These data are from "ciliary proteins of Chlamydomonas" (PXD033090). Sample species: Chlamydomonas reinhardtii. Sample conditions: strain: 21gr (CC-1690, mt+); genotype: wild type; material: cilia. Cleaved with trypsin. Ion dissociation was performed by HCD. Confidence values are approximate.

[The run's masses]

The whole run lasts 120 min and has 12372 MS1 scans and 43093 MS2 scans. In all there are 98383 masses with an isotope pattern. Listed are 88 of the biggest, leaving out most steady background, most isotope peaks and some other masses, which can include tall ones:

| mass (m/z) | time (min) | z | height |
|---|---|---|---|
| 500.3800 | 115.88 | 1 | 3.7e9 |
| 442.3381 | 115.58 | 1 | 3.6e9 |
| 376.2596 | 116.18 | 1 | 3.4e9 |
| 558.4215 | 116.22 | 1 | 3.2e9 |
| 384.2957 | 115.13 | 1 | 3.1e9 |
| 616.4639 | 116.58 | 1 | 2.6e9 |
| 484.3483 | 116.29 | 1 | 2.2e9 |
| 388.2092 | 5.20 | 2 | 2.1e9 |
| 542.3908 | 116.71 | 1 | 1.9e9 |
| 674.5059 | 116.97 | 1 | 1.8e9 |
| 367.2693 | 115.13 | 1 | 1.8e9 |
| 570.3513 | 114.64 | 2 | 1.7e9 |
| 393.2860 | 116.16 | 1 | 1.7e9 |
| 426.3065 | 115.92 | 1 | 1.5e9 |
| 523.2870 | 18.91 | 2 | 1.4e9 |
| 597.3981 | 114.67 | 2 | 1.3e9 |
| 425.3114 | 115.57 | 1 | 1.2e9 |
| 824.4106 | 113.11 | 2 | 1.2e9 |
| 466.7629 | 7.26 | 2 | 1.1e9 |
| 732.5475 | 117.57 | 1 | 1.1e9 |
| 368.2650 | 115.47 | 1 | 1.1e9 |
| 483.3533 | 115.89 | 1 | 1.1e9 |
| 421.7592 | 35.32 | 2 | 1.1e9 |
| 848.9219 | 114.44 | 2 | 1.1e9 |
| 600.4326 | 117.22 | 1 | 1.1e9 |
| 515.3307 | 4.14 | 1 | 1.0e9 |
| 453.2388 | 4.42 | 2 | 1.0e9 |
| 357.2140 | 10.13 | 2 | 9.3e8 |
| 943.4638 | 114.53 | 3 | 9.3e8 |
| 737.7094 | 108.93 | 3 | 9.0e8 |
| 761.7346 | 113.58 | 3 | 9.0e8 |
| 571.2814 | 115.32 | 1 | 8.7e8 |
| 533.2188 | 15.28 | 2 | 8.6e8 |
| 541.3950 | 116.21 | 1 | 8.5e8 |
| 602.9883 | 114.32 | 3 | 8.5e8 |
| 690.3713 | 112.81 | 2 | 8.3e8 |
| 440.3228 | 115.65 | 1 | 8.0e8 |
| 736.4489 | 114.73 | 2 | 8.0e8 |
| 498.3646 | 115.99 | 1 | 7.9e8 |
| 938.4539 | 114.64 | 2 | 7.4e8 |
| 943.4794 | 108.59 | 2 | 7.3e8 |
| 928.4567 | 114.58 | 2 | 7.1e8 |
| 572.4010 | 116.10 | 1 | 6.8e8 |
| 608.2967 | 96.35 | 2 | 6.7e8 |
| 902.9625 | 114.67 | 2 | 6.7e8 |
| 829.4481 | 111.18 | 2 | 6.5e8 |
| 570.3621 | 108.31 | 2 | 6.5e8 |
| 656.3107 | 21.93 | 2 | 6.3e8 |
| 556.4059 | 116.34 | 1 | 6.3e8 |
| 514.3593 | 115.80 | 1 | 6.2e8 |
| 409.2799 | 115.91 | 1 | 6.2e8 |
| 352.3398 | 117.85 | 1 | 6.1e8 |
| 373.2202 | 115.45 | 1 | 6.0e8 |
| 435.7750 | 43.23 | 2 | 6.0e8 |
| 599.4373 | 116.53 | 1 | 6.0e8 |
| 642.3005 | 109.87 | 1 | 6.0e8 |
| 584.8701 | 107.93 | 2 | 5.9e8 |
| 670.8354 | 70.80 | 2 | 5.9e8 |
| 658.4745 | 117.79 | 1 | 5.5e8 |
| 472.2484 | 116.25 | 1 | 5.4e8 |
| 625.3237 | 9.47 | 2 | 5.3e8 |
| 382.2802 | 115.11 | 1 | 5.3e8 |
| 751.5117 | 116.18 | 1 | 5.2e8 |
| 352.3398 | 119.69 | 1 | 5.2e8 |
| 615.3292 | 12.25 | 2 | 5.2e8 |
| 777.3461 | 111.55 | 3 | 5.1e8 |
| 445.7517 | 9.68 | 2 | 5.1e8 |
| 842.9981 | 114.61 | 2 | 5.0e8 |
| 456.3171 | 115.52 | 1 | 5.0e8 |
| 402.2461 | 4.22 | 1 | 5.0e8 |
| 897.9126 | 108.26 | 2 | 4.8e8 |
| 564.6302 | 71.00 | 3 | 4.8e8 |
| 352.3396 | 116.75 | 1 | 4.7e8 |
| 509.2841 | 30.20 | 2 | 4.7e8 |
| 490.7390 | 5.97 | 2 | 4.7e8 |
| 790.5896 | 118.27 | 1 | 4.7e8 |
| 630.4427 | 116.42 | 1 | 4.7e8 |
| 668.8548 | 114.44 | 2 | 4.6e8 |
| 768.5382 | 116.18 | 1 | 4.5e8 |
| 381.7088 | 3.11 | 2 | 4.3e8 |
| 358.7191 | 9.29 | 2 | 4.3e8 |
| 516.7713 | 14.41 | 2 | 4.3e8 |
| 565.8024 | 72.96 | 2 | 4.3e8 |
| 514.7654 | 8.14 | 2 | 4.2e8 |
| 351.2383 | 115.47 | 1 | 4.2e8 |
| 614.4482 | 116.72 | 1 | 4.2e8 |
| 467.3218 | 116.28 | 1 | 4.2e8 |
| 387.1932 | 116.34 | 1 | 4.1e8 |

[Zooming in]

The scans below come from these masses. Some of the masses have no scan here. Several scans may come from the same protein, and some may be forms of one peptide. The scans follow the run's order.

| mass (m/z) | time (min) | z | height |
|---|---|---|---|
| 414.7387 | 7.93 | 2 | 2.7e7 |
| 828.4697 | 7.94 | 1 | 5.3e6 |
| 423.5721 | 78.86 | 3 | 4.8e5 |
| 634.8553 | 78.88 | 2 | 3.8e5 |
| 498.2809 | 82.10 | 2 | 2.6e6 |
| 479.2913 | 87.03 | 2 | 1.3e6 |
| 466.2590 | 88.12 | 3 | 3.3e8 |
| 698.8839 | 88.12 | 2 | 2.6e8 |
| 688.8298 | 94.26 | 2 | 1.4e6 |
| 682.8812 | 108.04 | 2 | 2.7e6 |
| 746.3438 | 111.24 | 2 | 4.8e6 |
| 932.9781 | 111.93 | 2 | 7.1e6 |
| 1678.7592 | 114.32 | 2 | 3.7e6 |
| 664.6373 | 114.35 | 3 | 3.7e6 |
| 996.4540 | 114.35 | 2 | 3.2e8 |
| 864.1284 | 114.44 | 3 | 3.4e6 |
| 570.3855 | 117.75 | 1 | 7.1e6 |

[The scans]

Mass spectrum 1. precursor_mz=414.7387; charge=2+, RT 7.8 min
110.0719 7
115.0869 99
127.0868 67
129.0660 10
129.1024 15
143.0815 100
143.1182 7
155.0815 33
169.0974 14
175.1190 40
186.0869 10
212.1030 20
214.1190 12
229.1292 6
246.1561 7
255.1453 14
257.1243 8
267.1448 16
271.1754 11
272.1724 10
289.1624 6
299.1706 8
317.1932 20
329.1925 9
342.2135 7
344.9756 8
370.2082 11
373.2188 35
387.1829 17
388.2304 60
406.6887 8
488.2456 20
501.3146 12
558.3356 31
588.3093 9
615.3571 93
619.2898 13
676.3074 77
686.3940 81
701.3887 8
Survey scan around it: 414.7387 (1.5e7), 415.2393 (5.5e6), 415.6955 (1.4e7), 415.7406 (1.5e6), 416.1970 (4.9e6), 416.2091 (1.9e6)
Putative IDs: {"AAAGGLAAAR": "near certain"}
Peak labels:
| m/z | ion |
|---|---|
| 115.0869 | a2 |
| 129.0660 | internal AG |
| 143.0815 | b2 |
| 175.1190 | y1 |
| 186.0869 | internal AGG |
| 214.1190 | b3 |
| 229.1292 | y2-NH3 |
| 246.1561 | y2 |
| 257.1243 | internal AAGG |
| 299.1706 | internal AGGL |
| 317.1932 | y3 |
| 388.2304 | y4 |
| 501.3146 | y5 |
| 558.3356 | y6 |
| 615.3571 | y7 |
| 686.3940 | y8 |
Probable second peptide in the scan: GPGMDTPR, charge 2, m/z 415.70; its peaks: b2 155.0815, b3 212.1030, y2 272.1724, y3 373.2188, y4 488.2456, y5 619.2898, y6 676.3074

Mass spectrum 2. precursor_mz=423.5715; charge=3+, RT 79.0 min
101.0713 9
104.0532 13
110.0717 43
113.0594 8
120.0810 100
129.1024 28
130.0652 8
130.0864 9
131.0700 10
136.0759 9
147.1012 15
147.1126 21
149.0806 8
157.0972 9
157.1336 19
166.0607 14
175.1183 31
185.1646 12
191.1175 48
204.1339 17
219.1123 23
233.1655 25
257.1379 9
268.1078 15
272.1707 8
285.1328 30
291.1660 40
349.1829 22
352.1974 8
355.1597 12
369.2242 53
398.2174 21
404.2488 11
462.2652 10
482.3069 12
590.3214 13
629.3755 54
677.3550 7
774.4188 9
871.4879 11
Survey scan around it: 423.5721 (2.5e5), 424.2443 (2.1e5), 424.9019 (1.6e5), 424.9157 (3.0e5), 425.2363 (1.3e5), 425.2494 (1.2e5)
Putative IDs: {"LFHPEQLISGK": "near certain"}
Peak labels:
| m/z | ion |
|---|---|
| 101.0713 | Imm-Q |
| 110.0717 | Imm-H |
| 120.0810 | Imm-F |
| 129.1024 | y1-H2O |
| 130.0864 | y1-NH3 |
| 147.1126 | y1 |
| 204.1339 | y2 |
| 233.1655 | a2 |
| 291.1660 | y3 |
| 355.1597 | internal PEQ |
| 398.2174 | b3 |
| 404.2488 | y4 |
| 871.4879 | y8 |

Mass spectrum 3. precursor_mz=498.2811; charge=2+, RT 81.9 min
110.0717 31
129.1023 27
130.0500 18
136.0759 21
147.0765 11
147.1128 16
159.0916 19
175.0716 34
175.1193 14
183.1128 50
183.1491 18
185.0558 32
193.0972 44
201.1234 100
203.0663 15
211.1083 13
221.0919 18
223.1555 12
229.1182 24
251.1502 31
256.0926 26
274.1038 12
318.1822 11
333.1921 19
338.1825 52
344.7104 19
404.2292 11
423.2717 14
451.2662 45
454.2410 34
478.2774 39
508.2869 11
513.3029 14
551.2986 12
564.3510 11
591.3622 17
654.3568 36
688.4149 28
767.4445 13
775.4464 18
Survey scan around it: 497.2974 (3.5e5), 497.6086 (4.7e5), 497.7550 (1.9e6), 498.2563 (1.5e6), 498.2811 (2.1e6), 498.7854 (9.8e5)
Putative IDs: {"EVISIHIGQ": "near certain"}
Peak labels:
| m/z | ion |
|---|---|
| 110.0717 | Imm-H |
| 130.0500 | y1-NH3 |
| 147.0765 | y1 |
| 201.1234 | a2 |
| 211.1083 | b2-H2O |
| 229.1182 | b2 |
| 338.1825 | internal SIH |
| 451.2662 | internal ISIH |
| 454.2410 | y4 |
| 654.3568 | y6 |
| 767.4445 | y7 |

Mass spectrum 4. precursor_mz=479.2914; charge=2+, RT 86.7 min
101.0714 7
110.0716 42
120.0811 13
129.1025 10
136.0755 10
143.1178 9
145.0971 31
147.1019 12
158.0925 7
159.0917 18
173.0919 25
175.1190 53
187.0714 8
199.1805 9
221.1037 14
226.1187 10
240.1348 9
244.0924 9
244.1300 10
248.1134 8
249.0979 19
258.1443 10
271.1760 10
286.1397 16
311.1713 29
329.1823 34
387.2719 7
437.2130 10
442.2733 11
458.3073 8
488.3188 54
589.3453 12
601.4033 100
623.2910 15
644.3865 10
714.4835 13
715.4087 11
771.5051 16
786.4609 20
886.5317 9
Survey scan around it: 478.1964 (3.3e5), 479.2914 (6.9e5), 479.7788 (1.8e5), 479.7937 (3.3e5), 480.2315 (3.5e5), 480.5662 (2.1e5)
Putative IDs: {"AN(+0.98)GIITVLR": "near certain"}
Peak labels:
| m/z | ion |
|---|---|
| 158.0925 | y1-NH3 |
| 175.1190 | y1 |
| 187.0714 | b2 |
| 244.0924 | b3 |
| 271.1760 | y2-NH3 |
| 286.1397 | internal N(+0.98)GI |
| 387.2719 | y3 |
| 488.3188 | y4 |
| 601.4033 | y5 |
| 714.4835 | y6 |
| 771.5051 | y7 |
| 886.5317 | y8 |

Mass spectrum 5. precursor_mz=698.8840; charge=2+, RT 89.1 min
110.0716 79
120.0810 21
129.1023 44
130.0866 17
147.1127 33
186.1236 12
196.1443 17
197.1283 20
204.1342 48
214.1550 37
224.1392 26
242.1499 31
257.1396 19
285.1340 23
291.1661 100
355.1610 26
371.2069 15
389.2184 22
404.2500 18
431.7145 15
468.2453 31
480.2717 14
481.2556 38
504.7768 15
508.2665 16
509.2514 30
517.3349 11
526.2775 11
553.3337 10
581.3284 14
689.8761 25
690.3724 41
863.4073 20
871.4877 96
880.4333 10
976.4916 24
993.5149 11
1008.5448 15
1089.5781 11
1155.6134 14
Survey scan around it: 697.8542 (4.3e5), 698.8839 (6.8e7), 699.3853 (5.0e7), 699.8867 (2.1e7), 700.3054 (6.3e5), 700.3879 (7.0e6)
Compared with scan 2, the neutral mass is about 128.06 Da heavier. Shared peaks include that scan's y1, y2, y3, y4 and y8. Shifted by that mass: scan 2's b3 to 526.2775 (b4 here).
Putative IDs: {"QLFHPEQLISGK": "near certain"}
Peak labels:
| m/z | ion |
|---|---|
| 110.0716 | Imm-H |
| 120.0810 | Imm-F |
| 129.1023 | y1-H2O |
| 130.0866 | y1-NH3 |
| 147.1127 | y1 |
| 186.1236 | y2-H2O |
| 204.1342 | y2 |
| 214.1550 | a2 |
| 224.1392 | b2-H2O |
| 242.1499 | b2 |
| 257.1396 | internal FH-CO |
| 285.1340 | internal FH |
| 291.1661 | y3 |
| 355.1610 | internal PEQ |
| 371.2069 | b3-H2O |
| 389.2184 | b3 |
| 404.2500 | y4 |
| 431.7145 | b7-H2O(2+) |
| 468.2453 | internal PEQL |
| 504.7768 | y9(2+) |
| 508.2665 | b4-H2O |
| 509.2514 | b4-NH3 |
| 517.3349 | y5 |
| 526.2775 | b4 |
| 581.3284 | internal PEQLI |
| 689.8761 | precursor-H2O(2+) |
| 690.3724 | precursor-NH3(2+) |
| 863.4073 | b7-NH3 |
| 871.4877 | y8 |
| 880.4333 | b7 |
| 976.4916 | b8-NH3 |
| 993.5149 | b8 |
| 1008.5448 | y9 |
| 1089.5781 | b9-NH3 |
| 1155.6134 | y10 |

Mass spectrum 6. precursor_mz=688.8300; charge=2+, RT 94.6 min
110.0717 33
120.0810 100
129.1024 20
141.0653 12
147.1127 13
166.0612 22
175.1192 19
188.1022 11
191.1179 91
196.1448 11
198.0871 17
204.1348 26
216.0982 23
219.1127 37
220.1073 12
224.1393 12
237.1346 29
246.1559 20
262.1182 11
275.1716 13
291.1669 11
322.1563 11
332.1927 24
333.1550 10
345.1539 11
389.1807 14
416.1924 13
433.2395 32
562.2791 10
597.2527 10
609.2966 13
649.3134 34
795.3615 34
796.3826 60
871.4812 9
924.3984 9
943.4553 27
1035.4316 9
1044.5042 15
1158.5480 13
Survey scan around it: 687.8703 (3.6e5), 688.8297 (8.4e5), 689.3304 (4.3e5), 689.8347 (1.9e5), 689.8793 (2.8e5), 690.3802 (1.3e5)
Putative IDs: {"AFNTFFSETGAGK": "near certain"}
Peak labels:
| m/z | ion |
|---|---|
| 120.0810 | Imm-F |
| 129.1024 | y1-H2O |
| 147.1127 | y1 |
| 188.1022 | internal NT-CO |
| 191.1179 | a2 |
| 198.0871 | internal NT-H2O |
| 204.1348 | y2 |
| 216.0982 | internal NT |
| 219.1127 | b2 |
| 262.1182 | internal FN |
| 275.1716 | y3 |
| 332.1927 | y4 |
| 333.1550 | b3 |
| 416.1924 | b4-H2O |
| 433.2395 | y5 |
| 562.2791 | y6 |
| 649.3134 | y7 |
| 796.3826 | y8 |
| 943.4553 | y9 |
| 1044.5042 | y10 |
| 1158.5480 | y11 |

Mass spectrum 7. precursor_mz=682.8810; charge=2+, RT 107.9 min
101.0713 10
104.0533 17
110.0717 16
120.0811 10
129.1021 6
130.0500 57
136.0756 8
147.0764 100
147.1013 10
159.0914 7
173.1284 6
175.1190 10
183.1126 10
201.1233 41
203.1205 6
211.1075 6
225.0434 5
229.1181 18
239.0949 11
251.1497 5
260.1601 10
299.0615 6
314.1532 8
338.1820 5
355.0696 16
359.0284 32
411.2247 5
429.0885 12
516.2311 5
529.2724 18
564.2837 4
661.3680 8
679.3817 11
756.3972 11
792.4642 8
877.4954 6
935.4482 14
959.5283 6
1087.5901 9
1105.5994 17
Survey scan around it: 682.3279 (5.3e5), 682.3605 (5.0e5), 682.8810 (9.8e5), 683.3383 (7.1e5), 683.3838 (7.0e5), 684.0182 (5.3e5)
Putative IDs: {"EVISIHIGQAGIQ": "very likely"}
Peak labels:
| m/z | ion |
|---|---|
| 101.0713 | Imm-Q |
| 110.0717 | Imm-H |
| 130.0500 | y1-NH3 |
| 147.0764 | y1 |
| 201.1233 | a2 |
| 211.1075 | b2-H2O |
| 229.1181 | b2 |
| 251.1497 | internal IH |
| 260.1601 | y2 |
| 338.1820 | internal SIH |
| 411.2247 | b4-H2O |
| 661.3680 | b6-H2O |
| 679.3817 | b6 |
| 792.4642 | b7 |
| 959.5283 | b9-H2O |
| 1087.5901 | b11-H2O |
| 1105.5994 | b11 |

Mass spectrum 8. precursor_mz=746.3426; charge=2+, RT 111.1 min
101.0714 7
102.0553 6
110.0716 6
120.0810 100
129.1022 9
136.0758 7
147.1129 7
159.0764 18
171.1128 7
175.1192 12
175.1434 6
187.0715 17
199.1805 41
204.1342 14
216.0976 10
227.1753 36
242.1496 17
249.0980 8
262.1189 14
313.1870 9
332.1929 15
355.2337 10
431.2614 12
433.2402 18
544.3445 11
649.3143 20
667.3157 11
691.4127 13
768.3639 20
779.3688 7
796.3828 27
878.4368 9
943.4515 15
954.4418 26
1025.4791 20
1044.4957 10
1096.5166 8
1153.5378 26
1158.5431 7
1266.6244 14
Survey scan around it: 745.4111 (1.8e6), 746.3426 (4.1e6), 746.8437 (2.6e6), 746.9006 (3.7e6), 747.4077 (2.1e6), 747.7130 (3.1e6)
Against scan 6, this peptide measures about 115.03 Da heavier. The peaks in common include scan 6's y2, y4, y5, y7, y8, y9, y10 and y11.
Putative IDs: {"DAFNTFFSETGAGK": "near certain"}
Peak labels:
| m/z | ion |
|---|---|
| 102.0553 | Imm-E |
| 120.0810 | Imm-F |
| 129.1022 | y1-H2O |
| 147.1129 | y1 |
| 159.0764 | a2 |
| 187.0715 | b2 |
| 204.1342 | y2 |
| 216.0976 | internal NT |
| 262.1189 | internal FN |
| 332.1929 | y4 |
| 433.2402 | y5 |
| 649.3143 | y7 |
| 796.3828 | y8 |
| 943.4515 | y9 |
| 1044.4957 | y10 |
| 1158.5431 | y11 |

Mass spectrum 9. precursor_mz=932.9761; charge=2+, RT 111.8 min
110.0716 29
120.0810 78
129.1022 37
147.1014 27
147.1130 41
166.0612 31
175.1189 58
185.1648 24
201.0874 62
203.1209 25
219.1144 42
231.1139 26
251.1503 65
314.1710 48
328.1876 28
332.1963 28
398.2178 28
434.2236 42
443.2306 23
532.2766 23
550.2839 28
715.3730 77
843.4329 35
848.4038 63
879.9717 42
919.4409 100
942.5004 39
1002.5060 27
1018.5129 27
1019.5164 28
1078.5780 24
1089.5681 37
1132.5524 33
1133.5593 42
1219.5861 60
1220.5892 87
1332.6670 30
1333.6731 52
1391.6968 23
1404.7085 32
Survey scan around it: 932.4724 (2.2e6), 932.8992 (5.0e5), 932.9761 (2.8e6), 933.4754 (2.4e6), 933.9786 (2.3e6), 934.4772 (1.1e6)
Putative IDs: {"EALFALSNVAGANC(+57.02)ATVR at M+1": "near certain"}
Peak labels:
| m/z | ion |
|---|---|
| 120.0810 | Imm-F |
| 175.1189 | y1 |
| 201.0874 | b2 |
| 314.1710 | b3 |
| 332.1963 | internal ALF |
| 443.2306 | b4-H2O |
| 532.2766 | b5 |
| 848.4038 | y8 |
| 919.4409 | y9 |
| 1018.5129 | y10 |
| 1019.5164 | y10+i |
| 1132.5524 | y11 |
| 1133.5593 | y11+i |
| 1219.5861 | y12 |
| 1220.5892 | y12+i |
| 1332.6670 | y13 |
| 1333.6731 | y13+i |

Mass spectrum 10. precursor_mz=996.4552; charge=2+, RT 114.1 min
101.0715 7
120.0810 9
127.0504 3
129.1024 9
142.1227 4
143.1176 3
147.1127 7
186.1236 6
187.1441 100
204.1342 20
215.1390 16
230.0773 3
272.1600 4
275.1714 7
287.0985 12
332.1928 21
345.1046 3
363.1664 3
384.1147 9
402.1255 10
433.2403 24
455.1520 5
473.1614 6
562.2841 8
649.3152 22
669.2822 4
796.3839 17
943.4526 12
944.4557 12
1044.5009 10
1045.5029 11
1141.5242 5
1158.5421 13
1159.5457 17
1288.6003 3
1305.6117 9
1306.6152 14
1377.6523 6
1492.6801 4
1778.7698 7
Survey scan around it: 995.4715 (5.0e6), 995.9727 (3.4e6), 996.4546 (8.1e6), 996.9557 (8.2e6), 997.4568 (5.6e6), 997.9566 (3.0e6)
Against scan 8, the neutral mass is about 500.23 Da heavier. Shared peaks include that scan's y2, y4, y5, y7, y8, y9, y10 and y11.
Putative IDs: {"TIGGGDDAFNTFFSETGAGK": "near certain"}
Peak labels:
| m/z | ion |
|---|---|
| 120.0810 | Imm-F |
| 129.1024 | y1-H2O |
| 147.1127 | y1 |
| 186.1236 | y2-H2O |
| 187.1441 | a2 |
| 204.1342 | y2 |
| 215.1390 | b2 |
| 230.0773 | internal GGD |
| 272.1600 | b3 |
| 275.1714 | y3 |
| 287.0985 | internal GGGD |
| 332.1928 | y4 |
| 345.1046 | internal GGDD |
| 363.1664 | internal FNT |
| 433.2403 | y5 |
| 562.2841 | y6 |
| 649.3152 | y7 |
| 669.2822 | b8-H2O |
| 796.3839 | y8 |
| 943.4526 | y9 |
| 944.4557 | y9+i |
| 1044.5009 | y10 |
| 1045.5029 | y10+i |
| 1141.5242 | y11-NH3 |
| 1158.5421 | y11 |
| 1159.5457 | y11+i |
| 1305.6117 | y12 |
| 1306.6152 | y12+i |

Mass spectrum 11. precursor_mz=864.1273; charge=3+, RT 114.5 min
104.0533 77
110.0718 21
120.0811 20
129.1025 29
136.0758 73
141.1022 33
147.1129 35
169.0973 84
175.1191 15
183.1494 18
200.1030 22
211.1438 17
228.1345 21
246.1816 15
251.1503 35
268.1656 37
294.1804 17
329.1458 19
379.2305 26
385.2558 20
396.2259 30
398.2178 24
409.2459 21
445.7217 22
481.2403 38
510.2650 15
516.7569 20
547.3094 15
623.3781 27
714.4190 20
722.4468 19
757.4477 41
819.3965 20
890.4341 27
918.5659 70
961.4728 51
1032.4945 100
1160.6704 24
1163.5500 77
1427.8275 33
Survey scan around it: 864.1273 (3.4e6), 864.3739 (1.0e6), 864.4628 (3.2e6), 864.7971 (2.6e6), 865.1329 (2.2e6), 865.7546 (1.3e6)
Putative IDs: {"LVDHGPEAAAAMPAVQNPVVTLYVK": "near certain"}
Peak labels:
| m/z | ion |
|---|---|
| 104.0533 | Imm-M |
| 110.0718 | Imm-H |
| 129.1025 | y1-H2O |
| 136.0758 | Imm-Y |
| 141.1022 | internal PA-CO |
| 147.1129 | y1 |
| 169.0973 | internal PA |
| 228.1345 | internal VQ |
| 246.1816 | y2 |
| 268.1656 | internal PAV |
| 396.2259 | internal PAVQ |
| 409.2459 | y3 |
| 445.7217 | b9(2+) |
| 481.2403 | b10(2+) |
| 510.2650 | internal PAVQN |
| 516.7569 | b11(2+) |
| 623.3781 | y5 |
| 714.4190 | y13(2+) |
| 722.4468 | y6 |
| 819.3965 | b8 |
| 890.4341 | b9 |
| 918.5659 | y8 |
| 961.4728 | b10 |
| 1032.4945 | b11 |
| 1160.6704 | y10 |
| 1163.5500 | b12 |
| 1427.8275 | y13 |

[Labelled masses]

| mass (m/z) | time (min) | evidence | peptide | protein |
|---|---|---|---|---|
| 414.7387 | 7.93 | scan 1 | AAAGGLAAAR | Importin subunit alpha (A0A2K3E1G3) |
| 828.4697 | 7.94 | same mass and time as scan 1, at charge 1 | AAAGGLAAAR | Importin subunit alpha (A0A2K3E1G3) |
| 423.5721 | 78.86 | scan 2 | LFHPEQLISGK | TUBA1 (or a close relative) |
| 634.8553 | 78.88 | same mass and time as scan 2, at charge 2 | LFHPEQLISGK | TUBA1 (or a close relative) |
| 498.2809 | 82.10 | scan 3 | EVISIHIGQ | TUBA1 (or a close relative) |
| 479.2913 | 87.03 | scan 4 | AN(+0.98)GIITVLR | Importin subunit alpha (A0A2K3E1G3) |
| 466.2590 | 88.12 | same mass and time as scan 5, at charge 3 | QLFHPEQLISGK | TUBA1 (or a close relative) |
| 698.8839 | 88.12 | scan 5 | QLFHPEQLISGK | TUBA1 (or a close relative) |
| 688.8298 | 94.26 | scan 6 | AFNTFFSETGAGK | TUBA1 (or a close relative) |
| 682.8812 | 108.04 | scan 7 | EVISIHIGQAGIQ | TUBA1 (or a close relative) |
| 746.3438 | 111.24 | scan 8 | DAFNTFFSETGAGK | TUBA1 (or a close relative) |
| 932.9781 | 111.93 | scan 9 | EALFALSNVAGANC(+57.02)ATVR at M+1 | Importin subunit alpha (A0A2K3E1G3) |
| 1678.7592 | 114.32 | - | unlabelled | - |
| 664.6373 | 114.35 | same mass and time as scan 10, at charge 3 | TIGGGDDAFNTFFSETGAGK | TUBA1 (or a close relative) |
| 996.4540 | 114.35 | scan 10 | TIGGGDDAFNTFFSETGAGK | TUBA1 (or a close relative) |
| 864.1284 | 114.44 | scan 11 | LVDHGPEAAAAMPAVQNPVVTLYVK | Importin subunit alpha (A0A2K3E1G3) |
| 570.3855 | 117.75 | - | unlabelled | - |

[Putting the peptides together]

- Scans 1, 4, 9 and 11: 4 peptides of Importin subunit alpha (CHLRE_02g094350v5, A0A2K3E1G3). These scans cover residues 533-542, 548-565, 663-687 and 709-717 of its 721 residues.
- Scans 2, 3, 5, 6, 7, 8 and 10: 7 peptides of Tubulin alpha-1 chain (TUBA1, P09204). These scans cover residues 3-15, 41-60 and 85-96 of its 451 residues. Each could also come from a close relative.